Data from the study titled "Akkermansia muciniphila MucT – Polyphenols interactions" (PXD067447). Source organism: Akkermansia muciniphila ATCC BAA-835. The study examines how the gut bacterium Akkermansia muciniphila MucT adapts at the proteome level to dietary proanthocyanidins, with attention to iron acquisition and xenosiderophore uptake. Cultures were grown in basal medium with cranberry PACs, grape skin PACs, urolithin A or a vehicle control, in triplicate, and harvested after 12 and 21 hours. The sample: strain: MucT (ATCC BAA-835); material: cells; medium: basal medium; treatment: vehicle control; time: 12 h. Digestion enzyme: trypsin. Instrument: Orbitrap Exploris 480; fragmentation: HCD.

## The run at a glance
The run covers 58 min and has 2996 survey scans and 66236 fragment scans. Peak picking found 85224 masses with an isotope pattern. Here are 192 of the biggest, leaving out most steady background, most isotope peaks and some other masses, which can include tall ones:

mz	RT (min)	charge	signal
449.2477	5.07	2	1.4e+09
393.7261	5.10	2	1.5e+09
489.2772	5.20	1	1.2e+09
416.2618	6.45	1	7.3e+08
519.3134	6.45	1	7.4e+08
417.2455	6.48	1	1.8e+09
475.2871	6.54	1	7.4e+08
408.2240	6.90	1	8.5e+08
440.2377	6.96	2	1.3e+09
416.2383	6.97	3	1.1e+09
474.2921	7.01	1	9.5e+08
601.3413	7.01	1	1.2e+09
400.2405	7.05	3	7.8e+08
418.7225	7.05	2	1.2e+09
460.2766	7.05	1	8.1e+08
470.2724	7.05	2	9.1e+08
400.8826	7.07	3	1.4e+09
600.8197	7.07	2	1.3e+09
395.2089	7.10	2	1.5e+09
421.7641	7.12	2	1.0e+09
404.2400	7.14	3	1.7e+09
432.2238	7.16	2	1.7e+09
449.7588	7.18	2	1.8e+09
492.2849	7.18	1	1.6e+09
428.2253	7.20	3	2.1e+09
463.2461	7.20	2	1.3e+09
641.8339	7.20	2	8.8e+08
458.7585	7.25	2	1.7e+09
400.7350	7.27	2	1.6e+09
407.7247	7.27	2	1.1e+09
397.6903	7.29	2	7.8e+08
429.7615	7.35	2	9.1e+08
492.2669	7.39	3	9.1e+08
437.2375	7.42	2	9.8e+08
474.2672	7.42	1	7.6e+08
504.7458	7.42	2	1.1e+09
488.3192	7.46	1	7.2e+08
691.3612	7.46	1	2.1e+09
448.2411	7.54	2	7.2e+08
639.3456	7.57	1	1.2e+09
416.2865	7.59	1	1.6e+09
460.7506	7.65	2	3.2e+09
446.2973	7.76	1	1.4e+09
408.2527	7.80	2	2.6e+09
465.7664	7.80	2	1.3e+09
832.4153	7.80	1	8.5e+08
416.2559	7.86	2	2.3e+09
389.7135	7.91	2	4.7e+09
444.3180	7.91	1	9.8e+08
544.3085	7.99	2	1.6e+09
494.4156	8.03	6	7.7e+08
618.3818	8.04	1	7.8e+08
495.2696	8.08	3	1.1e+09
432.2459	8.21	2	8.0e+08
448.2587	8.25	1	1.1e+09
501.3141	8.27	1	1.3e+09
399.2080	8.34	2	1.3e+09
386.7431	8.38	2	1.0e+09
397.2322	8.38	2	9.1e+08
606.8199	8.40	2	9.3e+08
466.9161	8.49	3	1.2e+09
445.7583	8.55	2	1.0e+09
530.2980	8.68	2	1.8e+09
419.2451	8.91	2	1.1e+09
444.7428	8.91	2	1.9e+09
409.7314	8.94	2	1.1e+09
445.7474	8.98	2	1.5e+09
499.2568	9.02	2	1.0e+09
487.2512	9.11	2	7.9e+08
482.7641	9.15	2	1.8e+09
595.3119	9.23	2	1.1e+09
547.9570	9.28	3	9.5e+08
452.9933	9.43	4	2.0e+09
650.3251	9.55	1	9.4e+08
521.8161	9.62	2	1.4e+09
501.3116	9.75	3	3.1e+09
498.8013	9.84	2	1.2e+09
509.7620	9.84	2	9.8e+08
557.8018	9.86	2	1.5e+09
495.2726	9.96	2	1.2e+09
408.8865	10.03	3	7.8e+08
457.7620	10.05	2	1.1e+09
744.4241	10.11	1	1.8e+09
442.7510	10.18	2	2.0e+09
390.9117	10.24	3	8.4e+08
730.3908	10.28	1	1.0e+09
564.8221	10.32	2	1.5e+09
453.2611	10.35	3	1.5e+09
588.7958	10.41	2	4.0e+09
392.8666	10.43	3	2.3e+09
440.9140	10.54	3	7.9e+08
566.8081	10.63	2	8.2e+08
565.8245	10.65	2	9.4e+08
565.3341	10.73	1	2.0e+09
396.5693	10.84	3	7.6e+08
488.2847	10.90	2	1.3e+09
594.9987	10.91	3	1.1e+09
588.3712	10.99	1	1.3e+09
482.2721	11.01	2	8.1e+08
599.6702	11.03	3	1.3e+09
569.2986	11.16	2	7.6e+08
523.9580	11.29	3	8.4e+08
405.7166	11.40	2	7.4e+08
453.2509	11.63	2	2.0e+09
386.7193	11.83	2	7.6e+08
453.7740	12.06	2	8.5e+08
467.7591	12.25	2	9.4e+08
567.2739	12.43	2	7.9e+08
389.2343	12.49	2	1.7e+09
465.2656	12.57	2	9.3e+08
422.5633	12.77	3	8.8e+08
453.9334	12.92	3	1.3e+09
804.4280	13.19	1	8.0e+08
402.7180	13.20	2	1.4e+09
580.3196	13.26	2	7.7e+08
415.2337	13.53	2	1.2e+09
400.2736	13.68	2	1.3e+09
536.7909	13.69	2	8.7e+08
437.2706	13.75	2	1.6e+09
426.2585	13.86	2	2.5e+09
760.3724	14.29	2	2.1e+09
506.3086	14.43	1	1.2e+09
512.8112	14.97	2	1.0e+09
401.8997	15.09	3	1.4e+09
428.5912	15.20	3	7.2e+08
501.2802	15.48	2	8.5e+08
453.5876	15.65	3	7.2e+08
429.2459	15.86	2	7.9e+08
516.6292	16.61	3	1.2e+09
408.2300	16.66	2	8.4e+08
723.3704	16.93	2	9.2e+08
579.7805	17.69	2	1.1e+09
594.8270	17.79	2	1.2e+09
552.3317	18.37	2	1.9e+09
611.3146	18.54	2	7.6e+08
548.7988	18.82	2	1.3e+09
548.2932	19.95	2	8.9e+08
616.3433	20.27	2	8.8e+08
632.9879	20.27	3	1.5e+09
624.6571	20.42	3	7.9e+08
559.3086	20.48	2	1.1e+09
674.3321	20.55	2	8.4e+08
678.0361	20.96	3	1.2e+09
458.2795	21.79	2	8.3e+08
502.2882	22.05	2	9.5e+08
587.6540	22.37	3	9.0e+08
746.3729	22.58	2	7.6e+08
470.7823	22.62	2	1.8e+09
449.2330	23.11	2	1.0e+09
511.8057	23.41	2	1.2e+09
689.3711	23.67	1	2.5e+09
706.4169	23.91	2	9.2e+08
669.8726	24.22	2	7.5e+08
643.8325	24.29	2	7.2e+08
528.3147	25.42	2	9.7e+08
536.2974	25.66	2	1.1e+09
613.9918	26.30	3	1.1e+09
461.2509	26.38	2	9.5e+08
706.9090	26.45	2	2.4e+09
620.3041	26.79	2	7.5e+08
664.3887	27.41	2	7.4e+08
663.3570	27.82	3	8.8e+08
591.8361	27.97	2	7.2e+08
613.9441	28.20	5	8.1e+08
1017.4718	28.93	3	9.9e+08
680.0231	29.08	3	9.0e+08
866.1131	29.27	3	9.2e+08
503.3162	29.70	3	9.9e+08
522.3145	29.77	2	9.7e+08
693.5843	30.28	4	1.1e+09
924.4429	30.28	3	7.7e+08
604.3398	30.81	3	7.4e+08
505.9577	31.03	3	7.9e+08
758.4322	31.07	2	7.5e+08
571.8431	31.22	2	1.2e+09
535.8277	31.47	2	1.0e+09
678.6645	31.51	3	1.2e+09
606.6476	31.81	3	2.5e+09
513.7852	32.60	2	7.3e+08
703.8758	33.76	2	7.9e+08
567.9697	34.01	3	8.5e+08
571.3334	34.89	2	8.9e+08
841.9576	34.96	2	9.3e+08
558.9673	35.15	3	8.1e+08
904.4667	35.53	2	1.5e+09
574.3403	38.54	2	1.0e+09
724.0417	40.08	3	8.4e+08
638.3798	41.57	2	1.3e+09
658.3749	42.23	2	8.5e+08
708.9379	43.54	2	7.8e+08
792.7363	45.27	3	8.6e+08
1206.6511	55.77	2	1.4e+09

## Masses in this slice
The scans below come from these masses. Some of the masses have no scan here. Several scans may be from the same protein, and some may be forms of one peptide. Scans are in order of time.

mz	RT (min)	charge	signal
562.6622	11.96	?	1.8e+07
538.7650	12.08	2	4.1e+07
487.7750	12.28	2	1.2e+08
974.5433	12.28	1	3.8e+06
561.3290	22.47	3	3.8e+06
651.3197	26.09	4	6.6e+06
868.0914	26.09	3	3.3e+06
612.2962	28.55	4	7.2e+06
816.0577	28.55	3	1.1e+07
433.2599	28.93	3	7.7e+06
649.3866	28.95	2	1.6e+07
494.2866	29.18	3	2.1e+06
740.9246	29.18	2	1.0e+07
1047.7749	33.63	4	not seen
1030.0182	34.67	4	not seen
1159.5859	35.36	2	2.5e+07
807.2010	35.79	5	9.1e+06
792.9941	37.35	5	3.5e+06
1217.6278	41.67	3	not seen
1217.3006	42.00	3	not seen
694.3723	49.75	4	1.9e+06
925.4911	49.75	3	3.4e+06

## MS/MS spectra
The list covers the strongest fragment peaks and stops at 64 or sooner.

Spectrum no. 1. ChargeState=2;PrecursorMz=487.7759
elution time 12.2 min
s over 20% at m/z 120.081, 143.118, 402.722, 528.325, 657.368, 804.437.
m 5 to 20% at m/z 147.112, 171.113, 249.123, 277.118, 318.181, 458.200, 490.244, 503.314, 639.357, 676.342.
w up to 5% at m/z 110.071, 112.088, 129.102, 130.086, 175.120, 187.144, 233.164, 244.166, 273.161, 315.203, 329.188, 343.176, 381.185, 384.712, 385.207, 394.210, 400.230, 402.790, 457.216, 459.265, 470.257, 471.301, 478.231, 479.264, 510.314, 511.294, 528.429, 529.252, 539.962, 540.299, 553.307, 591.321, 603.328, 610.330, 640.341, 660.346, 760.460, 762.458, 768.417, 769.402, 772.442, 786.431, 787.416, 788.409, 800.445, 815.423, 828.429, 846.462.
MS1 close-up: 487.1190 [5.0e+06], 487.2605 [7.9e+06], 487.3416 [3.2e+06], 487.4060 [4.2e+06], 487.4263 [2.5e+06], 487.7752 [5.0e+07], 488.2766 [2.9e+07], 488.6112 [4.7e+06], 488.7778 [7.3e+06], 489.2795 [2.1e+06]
Annotated peaks: 147.112 = y1; 315.203 = y3; 471.301 = y4; 528.325 = y5; 657.368 = y6; 329.188 = y6++; 804.437 = y7; 402.722 = y7++; 459.265 = y8++; 171.113 = b2; 318.181 = b3; 660.346 = b6; 828.429 = b8; 129.102 = y1-H2O; 130.086 = y1-NH3; 511.294 = y5-NH3; 639.357 = y6-H2O; 640.341 = y6-NH3; 786.431 = y7-H2O; 787.416 = y7-NH3; 394.210 = y7-NH3++; 143.118 = a2; 800.445 = a8; 479.264 = p-NH3++; 249.123 = int FE-CO; 277.118 = int FE; 490.244 = int FEGR; 112.088 = immonium R-NH3; 120.081 = immonium F
Leading candidate: GIFEGRPAK
Chance of being right: 99%
Next best: none close

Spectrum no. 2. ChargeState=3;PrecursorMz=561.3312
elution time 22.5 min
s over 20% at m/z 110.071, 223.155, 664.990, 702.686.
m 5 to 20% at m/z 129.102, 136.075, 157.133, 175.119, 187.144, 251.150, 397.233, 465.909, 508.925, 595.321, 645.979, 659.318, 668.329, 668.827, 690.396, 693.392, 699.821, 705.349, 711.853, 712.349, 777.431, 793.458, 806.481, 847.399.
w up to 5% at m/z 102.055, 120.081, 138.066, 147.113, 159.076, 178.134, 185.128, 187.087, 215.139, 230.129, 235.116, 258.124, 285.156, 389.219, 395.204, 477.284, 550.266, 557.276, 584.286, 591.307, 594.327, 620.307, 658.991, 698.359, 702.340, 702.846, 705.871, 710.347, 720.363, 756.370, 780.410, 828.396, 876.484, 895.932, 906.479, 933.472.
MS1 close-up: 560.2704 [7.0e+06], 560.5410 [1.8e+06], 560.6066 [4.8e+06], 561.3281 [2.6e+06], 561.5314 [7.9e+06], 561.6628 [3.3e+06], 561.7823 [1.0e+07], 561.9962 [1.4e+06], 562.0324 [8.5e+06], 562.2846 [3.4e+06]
Annotated peaks: 147.113 = y1; 477.284 = y4; 690.396 = y7; 777.431 = y8; 389.219 = y8++; 876.484 = y9; 215.139 = b2; 594.327 = b5; 693.392 = b6; 806.481 = b7; 129.102 = y1-H2O; 187.144 = a2; 285.156 = int GGVA; 102.055 = immonium E; 110.071 = immonium H
Leading candidate: LTEHIVLVSGGVAMKK
Chance of being right: 90%
Next best: none close

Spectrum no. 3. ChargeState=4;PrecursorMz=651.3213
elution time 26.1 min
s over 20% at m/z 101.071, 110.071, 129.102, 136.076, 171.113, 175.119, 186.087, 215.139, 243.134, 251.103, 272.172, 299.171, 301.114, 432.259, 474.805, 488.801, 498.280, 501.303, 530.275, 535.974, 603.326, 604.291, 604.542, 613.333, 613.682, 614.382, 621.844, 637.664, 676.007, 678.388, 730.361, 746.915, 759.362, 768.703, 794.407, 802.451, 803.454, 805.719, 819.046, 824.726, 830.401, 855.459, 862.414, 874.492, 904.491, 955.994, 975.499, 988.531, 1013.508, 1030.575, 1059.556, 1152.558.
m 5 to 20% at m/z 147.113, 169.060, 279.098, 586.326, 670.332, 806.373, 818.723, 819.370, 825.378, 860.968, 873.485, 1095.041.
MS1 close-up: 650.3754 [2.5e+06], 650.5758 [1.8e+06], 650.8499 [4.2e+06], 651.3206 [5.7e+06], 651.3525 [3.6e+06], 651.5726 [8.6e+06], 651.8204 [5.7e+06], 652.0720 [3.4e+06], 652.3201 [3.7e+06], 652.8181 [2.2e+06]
Annotated peaks: 175.119 = y1; 586.326 = y9++; 621.844 = y10++; 678.388 = y11++; 746.915 = y12++; 498.280 = y12+++; 803.454 = y13++; 535.974 = y13+++; 860.968 = y14++; 904.491 = y15++; 603.326 = y15+++; 955.994 = y16++; 637.664 = y16+++; 1013.508 = y17++; 676.007 = y17+++; 1095.041 = y18++; 730.361 = y18+++; 1152.558 = y19++; 768.703 = y19+++; 830.401 = y21+++; 171.113 = b2; 299.171 = b3; 613.333 = y10-NH3++; 186.087 = int GQ; 251.103 = int DY-CO; 279.098 = int DY; 301.114 = int GQD; 101.071 = immonium Q; 110.071 = immonium H; 136.076 = immonium Y
Leading candidate: LGQDYDCSDIHLAVNSRPTWRR
Chance of being right: 99%
Next best: none close

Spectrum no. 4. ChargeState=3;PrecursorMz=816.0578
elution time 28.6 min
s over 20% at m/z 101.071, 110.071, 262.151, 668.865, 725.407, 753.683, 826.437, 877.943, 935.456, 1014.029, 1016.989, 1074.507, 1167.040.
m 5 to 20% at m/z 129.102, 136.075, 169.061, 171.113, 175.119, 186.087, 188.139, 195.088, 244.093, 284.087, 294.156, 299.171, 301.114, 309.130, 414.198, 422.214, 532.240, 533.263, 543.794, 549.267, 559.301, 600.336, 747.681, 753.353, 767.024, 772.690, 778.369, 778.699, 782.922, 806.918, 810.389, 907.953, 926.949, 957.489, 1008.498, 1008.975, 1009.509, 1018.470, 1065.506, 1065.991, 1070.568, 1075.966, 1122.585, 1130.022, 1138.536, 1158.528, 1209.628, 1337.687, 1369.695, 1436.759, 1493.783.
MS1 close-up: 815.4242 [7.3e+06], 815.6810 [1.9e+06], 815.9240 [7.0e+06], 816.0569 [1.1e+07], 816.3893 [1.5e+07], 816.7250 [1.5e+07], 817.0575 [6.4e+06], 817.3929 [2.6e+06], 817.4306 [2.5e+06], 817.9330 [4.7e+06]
Relative to scan 3, this peptide measures about 156.10 Da lighter. Recurring here: scan 3's b2, b3 and y1. Shifted by that mass, divided by the ion's charge: scan 3's y10++ to 543.794 (y9++ here), y11++ to 600.336 (y10++ here), y12++ to 668.865 (y11++ here), y13++ to 725.407 (y12++ here), y14++ to 782.922 (y13++ here).
Annotated peaks: 175.119 = y1; 559.301 = y4; 543.794 = y9++; 600.336 = y10++; 668.865 = y11++; 725.407 = y12++; 782.922 = y13++; 826.437 = y14++; 877.943 = y15++; 935.456 = y16++; 1016.989 = y17++; 1074.507 = y18++; 1138.536 = y19++; 1167.040 = y20++; 171.113 = b2; 299.171 = b3; 414.198 = b4; 926.949 = y16-NH3++; 1065.991 = y18-NH3++; 1130.022 = y19-NH3++; 1158.528 = y20-NH3++; 810.389 = p-NH3+++; 186.087 = int GQ; 244.093 = int QD; 301.114 = int GQD; 101.071 = immonium Q; 110.071 = immonium H; 136.075 = immonium Y
Leading candidate: LGQDYDCSDIHLAVNSRPTWR
Chance of being right: 99%
Next best: none close

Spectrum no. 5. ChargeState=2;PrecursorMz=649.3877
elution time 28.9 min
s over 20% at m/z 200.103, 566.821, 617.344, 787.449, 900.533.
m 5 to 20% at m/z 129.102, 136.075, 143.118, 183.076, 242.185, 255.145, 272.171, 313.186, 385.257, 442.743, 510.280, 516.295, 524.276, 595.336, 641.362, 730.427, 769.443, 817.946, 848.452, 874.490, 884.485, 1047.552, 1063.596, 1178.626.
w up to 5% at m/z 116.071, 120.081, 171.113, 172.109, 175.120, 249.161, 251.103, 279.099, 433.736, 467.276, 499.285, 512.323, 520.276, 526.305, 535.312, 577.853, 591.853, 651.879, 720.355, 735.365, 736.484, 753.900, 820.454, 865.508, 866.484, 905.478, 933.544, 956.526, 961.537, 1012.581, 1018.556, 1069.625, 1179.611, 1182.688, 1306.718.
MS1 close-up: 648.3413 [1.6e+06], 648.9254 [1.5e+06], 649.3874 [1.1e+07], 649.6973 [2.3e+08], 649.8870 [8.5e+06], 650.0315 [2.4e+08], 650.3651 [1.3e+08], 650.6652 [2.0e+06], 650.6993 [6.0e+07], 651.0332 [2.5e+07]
Annotated peaks: 116.071 = y1; 171.113 = b2; 956.526 = b9; 1069.625 = b10; 535.312 = b10++; 1182.688 = b11; 591.853 = b11++; 526.305 = b10-H2O++; 143.118 = a2; 120.081 = immonium F
Leading candidate: GIFEGRPAKLLP
Chance of being right: 90%
Next best: none close
Probably co-isolated: AQLKAEKDYIGLTMLPR (3+, m/z 649.70): 175.120 = y1; 200.103 = b2; 272.171 = y2; 313.186 = b3; 385.257 = y3; 512.323 = b5; 516.295 = y4; 617.344 = y5; 641.362 = b6; 730.427 = y6; 787.449 = y7; 884.485 = b8; 900.533 = y8; 1047.552 = b9; 1063.596 = y9; 1178.626 = y10; 1306.718 = y11

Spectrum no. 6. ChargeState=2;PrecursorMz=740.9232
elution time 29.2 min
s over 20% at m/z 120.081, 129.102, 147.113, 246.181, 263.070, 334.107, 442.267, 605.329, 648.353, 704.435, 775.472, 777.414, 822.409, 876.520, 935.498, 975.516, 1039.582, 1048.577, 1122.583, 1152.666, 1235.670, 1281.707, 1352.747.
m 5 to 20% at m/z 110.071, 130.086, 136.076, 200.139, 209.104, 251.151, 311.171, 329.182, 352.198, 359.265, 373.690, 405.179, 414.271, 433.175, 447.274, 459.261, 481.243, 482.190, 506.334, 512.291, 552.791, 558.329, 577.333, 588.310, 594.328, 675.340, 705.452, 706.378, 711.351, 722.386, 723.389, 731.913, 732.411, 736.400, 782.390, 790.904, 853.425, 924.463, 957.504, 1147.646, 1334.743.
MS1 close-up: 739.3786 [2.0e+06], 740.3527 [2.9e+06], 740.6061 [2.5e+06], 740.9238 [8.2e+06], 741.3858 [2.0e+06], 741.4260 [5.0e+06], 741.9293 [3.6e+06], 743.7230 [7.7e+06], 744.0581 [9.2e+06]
Annotated peaks: 147.113 = y1; 246.181 = y2; 359.265 = y3; 506.334 = y4; 704.435 = y6; 775.472 = y7; 876.520 = y8; 1039.582 = y9; 1152.666 = y10; 1281.707 = y11; 1352.747 = y12; 200.139 = b2; 329.182 = b3; 442.267 = b4; 605.329 = b5; 706.378 = b6; 777.414 = b7; 975.516 = b9; 1122.583 = b10; 1235.670 = b11; 1334.743 = b12; 129.102 = y1-H2O; 130.086 = y1-NH3; 311.171 = b3-H2O; 957.504 = b9-H2O; 552.791 = b10-H2O++; 414.271 = a4; 577.333 = a5; 731.913 = p-H2O++; 732.411 = p-NH3++; 459.261 = int PTFL; 558.329 = int PTFLV; 120.081 = immonium F; 136.076 = immonium Y
Leading candidate: KAELYTAPTFLVK
Chance of being right: 99%
Next best: none close
Probably co-isolated: M(ox)DAVLLFSGQGAQK (2+, m/z 740.88): 263.070 = b2; 334.107 = b3; 433.175 = b4; 588.310 = y6; 675.340 = y7; 822.409 = y8; 935.498 = y9; 1048.577 = y10; 1147.646 = y11

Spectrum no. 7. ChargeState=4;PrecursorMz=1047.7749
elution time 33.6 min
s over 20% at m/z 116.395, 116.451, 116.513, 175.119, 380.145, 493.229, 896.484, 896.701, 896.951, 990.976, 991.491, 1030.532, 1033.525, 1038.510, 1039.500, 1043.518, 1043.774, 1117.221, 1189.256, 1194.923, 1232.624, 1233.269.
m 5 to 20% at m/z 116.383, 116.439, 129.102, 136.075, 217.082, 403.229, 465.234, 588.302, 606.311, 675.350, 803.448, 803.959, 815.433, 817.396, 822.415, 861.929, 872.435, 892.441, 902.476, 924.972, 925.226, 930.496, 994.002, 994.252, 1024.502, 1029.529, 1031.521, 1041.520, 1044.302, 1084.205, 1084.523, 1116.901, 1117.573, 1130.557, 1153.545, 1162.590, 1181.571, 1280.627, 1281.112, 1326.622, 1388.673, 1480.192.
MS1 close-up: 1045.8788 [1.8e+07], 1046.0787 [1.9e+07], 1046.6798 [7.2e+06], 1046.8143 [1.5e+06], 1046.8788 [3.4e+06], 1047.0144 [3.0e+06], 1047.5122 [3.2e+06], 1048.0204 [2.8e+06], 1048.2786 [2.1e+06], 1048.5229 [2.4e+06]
Annotated peaks: 175.119 = y1; 803.448 = y13++; 1130.557 = y18++; 1280.627 = y21++; 1116.901 = y28+++; 1162.590 = y29+++; 1194.923 = y30+++; 1232.624 = y31+++; 217.082 = b2; 380.145 = b3; 493.229 = b4; 606.311 = b5; 1039.500 = b27+++; 588.302 = b5-H2O; 822.415 = b7-H2O; 465.234 = a4; 1043.518 = p-NH3++++; 136.075 = immonium Y; 1043.774 = p-NH3++++ M+1
Leading candidate: SEYILPHVDGYLKLGQDYDC(pam)SDIHLAVNSRPTWRR
Chance of being right: 30%
Next best: none close

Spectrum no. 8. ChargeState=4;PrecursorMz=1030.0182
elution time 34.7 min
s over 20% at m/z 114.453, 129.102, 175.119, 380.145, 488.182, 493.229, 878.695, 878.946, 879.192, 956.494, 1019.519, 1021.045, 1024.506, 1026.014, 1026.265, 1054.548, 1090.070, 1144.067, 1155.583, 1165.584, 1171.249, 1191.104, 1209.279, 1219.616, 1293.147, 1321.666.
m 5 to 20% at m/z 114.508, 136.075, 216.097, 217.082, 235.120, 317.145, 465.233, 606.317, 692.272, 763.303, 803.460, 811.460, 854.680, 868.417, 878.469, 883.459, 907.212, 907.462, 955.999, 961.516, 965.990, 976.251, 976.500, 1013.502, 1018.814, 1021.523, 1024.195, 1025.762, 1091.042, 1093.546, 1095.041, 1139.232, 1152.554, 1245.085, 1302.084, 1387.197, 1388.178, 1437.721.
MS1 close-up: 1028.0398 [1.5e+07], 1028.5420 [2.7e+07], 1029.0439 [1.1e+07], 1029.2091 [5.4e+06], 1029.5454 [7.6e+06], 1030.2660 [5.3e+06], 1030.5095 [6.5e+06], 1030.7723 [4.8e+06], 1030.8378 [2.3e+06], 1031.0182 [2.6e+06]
Against scan 3, this peptide measures about 1514.79 Da heavier. Shared peaks include that scan's y1, y13++, y16++, y17++, y18++ and y19++.
Annotated peaks: 175.119 = y1; 803.460 = y13++; 955.999 = y16++; 1013.502 = y17++; 1095.041 = y18++; 1152.554 = y19++; 1245.085 = y21++; 1171.249 = y30+++; 217.082 = b2; 380.145 = b3; 493.229 = b4; 606.317 = b5; 907.462 = b16++; 1054.548 = y8-H2O; 1093.546 = b10-H2O; 956.494 = b17-NH3++; 465.233 = a4; 1025.762 = p-NH3++++; 136.075 = immonium Y; 1026.014 = p-NH3++++ M+1; 1026.265 = p-NH3++++ M+2
Leading candidate: SEYILPHVDGYLKLGQDYDCSDIHLAVNSRPTWRR
Chance of being right: 90%
Next best: none close

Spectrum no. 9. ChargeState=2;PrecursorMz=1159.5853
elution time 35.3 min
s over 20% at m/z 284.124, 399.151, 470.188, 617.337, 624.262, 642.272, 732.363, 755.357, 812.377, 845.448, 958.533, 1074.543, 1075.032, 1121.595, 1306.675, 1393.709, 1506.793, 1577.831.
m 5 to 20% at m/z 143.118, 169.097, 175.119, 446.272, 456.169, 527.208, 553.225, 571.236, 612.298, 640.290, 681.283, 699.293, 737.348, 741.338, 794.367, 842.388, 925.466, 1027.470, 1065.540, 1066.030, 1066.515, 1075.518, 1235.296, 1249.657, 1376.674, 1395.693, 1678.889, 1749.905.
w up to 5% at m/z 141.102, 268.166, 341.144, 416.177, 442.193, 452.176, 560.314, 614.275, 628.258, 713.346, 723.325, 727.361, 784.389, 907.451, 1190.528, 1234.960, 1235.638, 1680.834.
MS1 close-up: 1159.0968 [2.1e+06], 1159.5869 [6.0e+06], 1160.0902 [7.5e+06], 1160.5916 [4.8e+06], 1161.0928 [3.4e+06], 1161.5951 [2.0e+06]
Annotated peaks: 175.119 = y1; 446.272 = y4; 560.314 = y5; 617.337 = y6; 732.363 = y7; 845.448 = y8; 958.533 = y9; 1121.595 = y10; 1249.657 = y11; 1306.675 = y12; 1393.709 = y13; 1506.793 = y14; 1577.831 = y15; 1678.889 = y16; 1749.905 = y17; 268.166 = b3; 640.290 = b7; 741.338 = b8; 812.377 = b9; 925.466 = b10; 1376.674 = y13-NH3; 723.325 = b8-H2O; 794.367 = b9-H2O; 907.451 = b10-H2O; 143.118 = a2; 612.298 = a7; 713.346 = a8; 784.389 = a9; 141.102 = int PA-CO; 169.097 = int PA; 284.124 = int PAD; 399.151 = int PADD; 470.188 = int PADDA; 571.236 = int PADDAT
Leading candidate: GIPADDATAISGQYLLDGNGTIR
Chance of being right: 99%
Next best: none close

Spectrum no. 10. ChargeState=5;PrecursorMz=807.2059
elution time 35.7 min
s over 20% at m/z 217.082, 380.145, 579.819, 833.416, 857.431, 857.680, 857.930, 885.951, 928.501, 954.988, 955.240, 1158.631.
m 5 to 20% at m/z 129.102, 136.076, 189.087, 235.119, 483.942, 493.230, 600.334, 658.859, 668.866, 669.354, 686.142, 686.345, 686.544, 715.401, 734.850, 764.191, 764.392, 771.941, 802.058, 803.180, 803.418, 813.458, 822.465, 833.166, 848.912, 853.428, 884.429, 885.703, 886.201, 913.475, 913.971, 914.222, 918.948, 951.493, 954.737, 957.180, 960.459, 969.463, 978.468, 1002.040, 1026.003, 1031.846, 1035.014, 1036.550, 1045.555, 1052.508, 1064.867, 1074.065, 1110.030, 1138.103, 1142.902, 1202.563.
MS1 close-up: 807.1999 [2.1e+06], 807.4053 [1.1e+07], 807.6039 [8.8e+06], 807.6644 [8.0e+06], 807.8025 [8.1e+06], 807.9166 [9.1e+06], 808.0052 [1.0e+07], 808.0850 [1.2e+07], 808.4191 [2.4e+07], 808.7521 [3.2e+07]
Annotated peaks: 715.401 = y5; 600.334 = y10++; 668.866 = y11++; 483.942 = y12+++; 913.475 = y15++; 1052.508 = y17++; 1110.030 = y18++; 1202.563 = y20++; 1031.846 = y26+++; 1064.867 = y27+++; 1142.902 = y29+++; 217.082 = b2; 380.145 = b3; 493.230 = b4; 189.087 = a2; 136.076 = immonium Y; 913.971 = y15++ M+1
Leading candidate: SEYILPHVDGYLKLGQDYDC(pam)SDIHLAVNSRPTWR
Chance of being right: 35%
Next best: none close

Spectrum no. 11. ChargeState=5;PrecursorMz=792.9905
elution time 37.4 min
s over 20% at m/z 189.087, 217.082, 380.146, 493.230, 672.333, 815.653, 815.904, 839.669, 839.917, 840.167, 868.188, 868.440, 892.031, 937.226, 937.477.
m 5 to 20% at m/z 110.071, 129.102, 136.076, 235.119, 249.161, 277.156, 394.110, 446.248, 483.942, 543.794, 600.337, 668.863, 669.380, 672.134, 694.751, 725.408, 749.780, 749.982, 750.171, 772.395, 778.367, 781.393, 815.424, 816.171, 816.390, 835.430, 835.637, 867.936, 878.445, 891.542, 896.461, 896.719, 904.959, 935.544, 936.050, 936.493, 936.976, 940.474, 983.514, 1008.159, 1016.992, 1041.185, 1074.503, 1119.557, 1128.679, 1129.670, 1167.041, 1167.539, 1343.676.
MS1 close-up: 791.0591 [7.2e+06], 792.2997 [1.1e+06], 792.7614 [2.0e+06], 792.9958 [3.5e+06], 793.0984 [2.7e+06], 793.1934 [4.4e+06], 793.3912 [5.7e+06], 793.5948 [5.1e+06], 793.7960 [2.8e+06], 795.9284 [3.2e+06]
Against scan 8, the neutral mass is about 156.13 Da lighter. Recurring here: that scan's b2, b3 and b4. Shifted by that mass, divided by the ion's charge: scan 8's y13++ to 725.408 (y12++ here), y18++ to 1016.992 (y17++ here), y19++ to 1074.503 (y18++ here), y21++ to 1167.041 (y20++ here).
Annotated peaks: 543.794 = y9++; 600.337 = y10++; 668.863 = y11++; 446.248 = y11+++; 725.408 = y12++; 483.942 = y12+++; 1016.992 = y17++; 1074.503 = y18++; 1167.041 = y20++; 778.367 = y20+++; 896.461 = y23+++; 1008.159 = y26+++; 1041.185 = y27+++; 749.780 = y32^5; 217.082 = b2; 380.146 = b3; 493.230 = b4; 189.087 = a2; 110.071 = immonium H; 136.076 = immonium Y; 749.982 = y32^5 M+1; 1167.539 = y20++ M+1
Leading candidate: SEYILPHVDGYLKLGQDYDCSDIHLAVNSRPTWR
Chance of being right: 90%
Next best: none close

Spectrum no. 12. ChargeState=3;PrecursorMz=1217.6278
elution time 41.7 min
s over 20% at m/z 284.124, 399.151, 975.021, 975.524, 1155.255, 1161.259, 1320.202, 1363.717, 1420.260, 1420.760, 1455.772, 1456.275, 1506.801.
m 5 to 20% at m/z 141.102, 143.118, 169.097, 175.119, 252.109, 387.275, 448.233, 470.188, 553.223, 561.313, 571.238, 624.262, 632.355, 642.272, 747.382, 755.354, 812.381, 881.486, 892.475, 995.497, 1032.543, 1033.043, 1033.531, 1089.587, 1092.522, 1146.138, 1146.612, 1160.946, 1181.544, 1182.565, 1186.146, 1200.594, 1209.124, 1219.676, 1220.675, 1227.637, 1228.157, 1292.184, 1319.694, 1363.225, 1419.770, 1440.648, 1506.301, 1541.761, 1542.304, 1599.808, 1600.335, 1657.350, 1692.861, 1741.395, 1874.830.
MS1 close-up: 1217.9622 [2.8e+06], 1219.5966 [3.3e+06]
Annotated peaks: 175.119 = y1; 387.275 = y3; 881.486 = y8; 1219.676 = y11; 1506.801 = y13; 975.524 = y18++; 1033.043 = y19++; 1089.587 = y20++; 1146.138 = y21++; 1227.637 = y22++; 1320.202 = y24++; 1363.717 = y25++; 1420.260 = y26++; 1455.772 = y27++; 1506.301 = y28++; 812.381 = b9; 143.118 = a2; 571.238 = int PADDAT; 1220.675 = y11 M+1; 1420.760 = y26++ M+1; 1456.275 = y27++ M+1
Leading candidate: GIPADDATAISGQYLLDGN(deam)GTIRMPQLPPGQDVLR
Chance of being right: 60%
Next best: GIPADDATAISGQYLLDGNGTIRMPQ(deam)LPPGQDVLR [25%]

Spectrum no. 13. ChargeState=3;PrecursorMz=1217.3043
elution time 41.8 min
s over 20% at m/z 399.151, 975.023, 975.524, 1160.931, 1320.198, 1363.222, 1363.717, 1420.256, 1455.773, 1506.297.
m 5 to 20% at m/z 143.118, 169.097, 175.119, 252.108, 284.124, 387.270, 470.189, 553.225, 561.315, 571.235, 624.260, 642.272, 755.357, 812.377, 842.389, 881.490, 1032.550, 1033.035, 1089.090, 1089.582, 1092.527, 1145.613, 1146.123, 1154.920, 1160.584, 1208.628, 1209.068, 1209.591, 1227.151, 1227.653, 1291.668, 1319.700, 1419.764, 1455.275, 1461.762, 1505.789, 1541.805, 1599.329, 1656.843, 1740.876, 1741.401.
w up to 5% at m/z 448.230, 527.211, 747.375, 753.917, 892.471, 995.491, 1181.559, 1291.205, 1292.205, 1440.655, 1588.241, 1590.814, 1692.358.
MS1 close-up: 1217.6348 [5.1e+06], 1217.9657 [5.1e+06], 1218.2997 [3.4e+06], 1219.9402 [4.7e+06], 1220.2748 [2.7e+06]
Annotated peaks: 175.119 = y1; 387.270 = y3; 881.490 = y8; 753.917 = y13++; 975.023 = y18++; 1032.550 = y19++; 1089.090 = y20++; 1145.613 = y21++; 1227.151 = y22++; 1291.205 = y23++; 1319.700 = y24++; 1363.222 = y25++; 1419.764 = y26++; 1455.275 = y27++; 1505.789 = y28++; 812.377 = b9; 1740.876 = b18-H2O; 143.118 = a2; 284.124 = int PAD; 399.151 = int PADD; 470.189 = int PADDA; 571.235 = int PADDAT; 975.524 = y18++ M+1; 1089.582 = y20++ M+1; 1146.123 = y21++ M+1; 1227.653 = y22++ M+1; 1320.198 = y24++ M+1; 1455.773 = y27++ M+1
Leading candidate: GIPADDATAISGQYLLDGNGTIRMPQLPPGQDVLR
Chance of being right: 90%
Next best: none close

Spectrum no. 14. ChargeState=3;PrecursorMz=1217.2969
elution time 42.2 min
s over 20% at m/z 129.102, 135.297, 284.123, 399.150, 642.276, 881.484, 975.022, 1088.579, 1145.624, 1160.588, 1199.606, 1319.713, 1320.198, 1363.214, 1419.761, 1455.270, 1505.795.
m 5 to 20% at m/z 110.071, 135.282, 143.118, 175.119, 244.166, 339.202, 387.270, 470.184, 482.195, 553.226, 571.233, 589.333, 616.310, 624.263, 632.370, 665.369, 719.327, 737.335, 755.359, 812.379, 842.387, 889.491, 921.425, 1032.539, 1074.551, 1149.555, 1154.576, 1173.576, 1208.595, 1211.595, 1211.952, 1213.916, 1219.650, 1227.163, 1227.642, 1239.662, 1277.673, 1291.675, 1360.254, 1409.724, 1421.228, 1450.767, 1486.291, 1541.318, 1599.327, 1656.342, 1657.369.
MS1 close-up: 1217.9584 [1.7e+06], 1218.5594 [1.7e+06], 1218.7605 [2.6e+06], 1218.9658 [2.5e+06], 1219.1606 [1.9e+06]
Same precursor as scan 13 and at about the same time. Recurring here: that scan's y19++, y21++, y22++, y24++, y25++, y26++, y27++ and y28++.
Annotated peaks: 175.119 = y1; 387.270 = y3; 881.484 = y8; 889.491 = y16++; 975.022 = y18++; 1032.539 = y19++; 1145.624 = y21++; 1227.163 = y22++; 1319.713 = y24++; 1363.214 = y25++; 1419.761 = y26++; 1455.270 = y27++; 1505.795 = y28++; 1541.318 = y29++; 1656.342 = y31++; 1160.588 = y33+++; 339.202 = b4; 812.379 = b9; 143.118 = a2; 284.123 = int PAD; 399.150 = int PADD; 571.233 = int PADDAT
Leading candidate: GIPADDATAISGQYLLDGNGTIRMPQLPPGQDVLR
Chance of being right: 90%
Next best: none close

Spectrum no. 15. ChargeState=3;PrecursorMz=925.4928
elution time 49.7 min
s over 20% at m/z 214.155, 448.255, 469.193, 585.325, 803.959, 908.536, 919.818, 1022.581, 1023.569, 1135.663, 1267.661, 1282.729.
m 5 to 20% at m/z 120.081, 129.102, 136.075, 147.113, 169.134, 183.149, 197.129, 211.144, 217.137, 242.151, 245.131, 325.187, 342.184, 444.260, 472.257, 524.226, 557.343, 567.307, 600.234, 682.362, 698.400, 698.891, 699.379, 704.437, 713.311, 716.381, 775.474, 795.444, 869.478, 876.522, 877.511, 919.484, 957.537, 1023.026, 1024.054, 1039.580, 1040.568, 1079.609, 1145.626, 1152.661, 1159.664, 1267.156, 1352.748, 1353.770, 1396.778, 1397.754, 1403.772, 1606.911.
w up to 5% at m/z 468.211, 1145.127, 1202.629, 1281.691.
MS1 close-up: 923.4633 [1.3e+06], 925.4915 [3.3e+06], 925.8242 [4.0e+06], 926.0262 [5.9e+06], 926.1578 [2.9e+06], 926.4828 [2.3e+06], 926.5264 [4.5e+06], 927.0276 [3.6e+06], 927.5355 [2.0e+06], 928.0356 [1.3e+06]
Compared with scan 6, this peptide measures about 1293.62 Da heavier. Shared peaks include that scan's y1, y6, y7, y8, y9, y10, y11 and y12.
Annotated peaks: 147.113 = y1; 704.437 = y6; 775.474 = y7; 876.522 = y8; 1039.580 = y9; 1152.661 = y10; 1281.691 = y11; 1352.748 = y12; 957.537 = y17++; 1079.609 = y19++; 1145.127 = y20++; 1202.629 = y21++; 1267.156 = y22++; 242.151 = b2; 129.102 = y1-H2O; 877.511 = y15-H2O++; 468.211 = b4-H2O; 469.193 = b4-NH3; 600.234 = b5-NH3; 713.311 = b6-NH3; 214.155 = a2; 919.484 = p-H2O+++; 919.818 = p-NH3+++; 120.081 = immonium F; 136.075 = immonium Y; 1145.626 = y20++ M+1; 1267.661 = y22++ M+1
Leading candidate: QIEDMLMAAYKKAELYTAPTFLVK
Chance of being right: 99%
Next best: none close
Probably co-isolated: IMPLNFINPILHPFGK (2+, m/z 926.03): 245.131 = b2; 342.184 = b3; 448.255 = y4; 698.400 = y6; 716.381 = b6; 908.536 = y8; 1022.581 = y9; 1040.568 = b9; 1135.663 = y10; 1282.729 = y11; 1396.778 = y12; 1606.911 = y14

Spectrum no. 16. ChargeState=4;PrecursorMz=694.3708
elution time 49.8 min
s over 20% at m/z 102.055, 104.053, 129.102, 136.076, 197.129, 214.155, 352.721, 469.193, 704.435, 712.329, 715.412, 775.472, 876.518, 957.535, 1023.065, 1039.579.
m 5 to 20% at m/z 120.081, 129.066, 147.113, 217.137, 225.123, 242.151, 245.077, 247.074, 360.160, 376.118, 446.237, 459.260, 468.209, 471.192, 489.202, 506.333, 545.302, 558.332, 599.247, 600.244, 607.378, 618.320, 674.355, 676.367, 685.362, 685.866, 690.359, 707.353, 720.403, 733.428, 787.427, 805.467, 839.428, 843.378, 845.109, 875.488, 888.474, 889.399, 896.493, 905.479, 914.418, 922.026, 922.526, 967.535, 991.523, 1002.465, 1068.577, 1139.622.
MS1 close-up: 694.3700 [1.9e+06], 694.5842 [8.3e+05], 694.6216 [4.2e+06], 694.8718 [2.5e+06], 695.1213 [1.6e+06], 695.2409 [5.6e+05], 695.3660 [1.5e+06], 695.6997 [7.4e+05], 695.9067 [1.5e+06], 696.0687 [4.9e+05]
Same neutral mass as scan 15, in a different charge state and at about the same time. Shared peaks include that scan's b2, y1, y6, y7, y8, y9 and y17++.
Annotated peaks: 147.113 = y1; 506.333 = y4; 607.378 = y5; 704.435 = y6; 352.721 = y6++; 775.472 = y7; 876.518 = y8; 1039.579 = y9; 922.026 = y16++; 957.535 = y17++; 1023.065 = y18++; 845.109 = y22+++; 242.151 = b2; 129.102 = y1-H2O; 225.123 = b2-NH3; 468.209 = b4-H2O; 469.193 = b4-NH3; 599.247 = b5-H2O; 712.329 = b6-H2O; 843.378 = b7-H2O; 914.418 = b8-H2O; 214.155 = a2; 245.077 = int ED; 247.074 = int DM; 360.160 = int DML; 376.118 = int EDM; 459.260 = int PTFL; 489.202 = int IEDM; 558.332 = int PTFLV; 102.055 = immonium E; 104.053 = immonium M; 120.081 = immonium F; 136.076 = immonium Y; 922.526 = y16++ M+1
Leading candidate: QIEDMLMAAYKKAELYTAPTFLVK
Chance of being right: 90%
Next best: none close

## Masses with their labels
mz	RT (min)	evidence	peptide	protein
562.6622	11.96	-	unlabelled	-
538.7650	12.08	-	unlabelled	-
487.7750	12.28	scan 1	GIFEGRPAK	Polysaccharide export protein (B2UKW4)
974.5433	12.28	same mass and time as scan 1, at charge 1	GIFEGRPAK	Polysaccharide export protein (B2UKW4)
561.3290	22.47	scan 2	LTEHIVLVSGGVAMKK	Polysaccharide export protein (B2UKW4)
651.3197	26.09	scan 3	LGQDYDCSDIHLAVNSRPTWRR	Twitching motility protein (B2ULW5)
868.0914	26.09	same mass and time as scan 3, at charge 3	LGQDYDCSDIHLAVNSRPTWRR	Twitching motility protein (B2ULW5)
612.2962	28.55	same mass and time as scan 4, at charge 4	LGQDYDCSDIHLAVNSRPTWR	Twitching motility protein (B2ULW5)
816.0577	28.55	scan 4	LGQDYDCSDIHLAVNSRPTWR	Twitching motility protein (B2ULW5)
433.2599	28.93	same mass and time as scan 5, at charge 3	GIFEGRPAKLLP	Polysaccharide export protein (B2UKW4)
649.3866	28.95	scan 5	GIFEGRPAKLLP	Polysaccharide export protein (B2UKW4)
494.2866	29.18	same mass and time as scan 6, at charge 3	KAELYTAPTFLVK	Polysaccharide export protein (B2UKW4)
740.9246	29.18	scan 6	KAELYTAPTFLVK	Polysaccharide export protein (B2UKW4)
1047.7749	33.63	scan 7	SEYILPHVDGYLKLGQDYDC(pam)SDIHLAVNSRPTWRR (only a guess)	Twitching motility protein (B2ULW5), if the peptide is right
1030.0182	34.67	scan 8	SEYILPHVDGYLKLGQDYDCSDIHLAVNSRPTWRR	Twitching motility protein (B2ULW5)
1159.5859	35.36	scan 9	GIPADDATAISGQYLLDGNGTIR	Polysaccharide export protein (B2UKW4)
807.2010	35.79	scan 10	SEYILPHVDGYLKLGQDYDC(pam)SDIHLAVNSRPTWR (only a guess)	Twitching motility protein (B2ULW5), if the peptide is right
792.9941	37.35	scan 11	SEYILPHVDGYLKLGQDYDCSDIHLAVNSRPTWR	Twitching motility protein (B2ULW5)
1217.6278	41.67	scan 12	GIPADDATAISGQYLLDGN(deam)GTIRMPQLPPGQDVLR (site uncertain)	Polysaccharide export protein (B2UKW4)
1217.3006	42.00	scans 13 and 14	GIPADDATAISGQYLLDGNGTIRMPQLPPGQDVLR	Polysaccharide export protein (B2UKW4)
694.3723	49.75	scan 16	QIEDMLMAAYKKAELYTAPTFLVK	Polysaccharide export protein (B2UKW4)
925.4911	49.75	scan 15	QIEDMLMAAYKKAELYTAPTFLVK	Polysaccharide export protein (B2UKW4)

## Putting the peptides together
- Scans 1, 2, 5, 6, 9, 12, 13, 14, 15 and 16: 7 peptides of Polysaccharide export protein (Amuc_1414, B2UKW4). These scans cover residues 39-73, 81-104, 112-127 and 190-201 of its 201 residues.
- Scans 3, 4, 8 and 11: 4 peptides of Twitching motility protein (Amuc_0165, B2ULW5). These scans cover residues 2-36 of its 360 residues. Scans 7 and 10 may belong here too.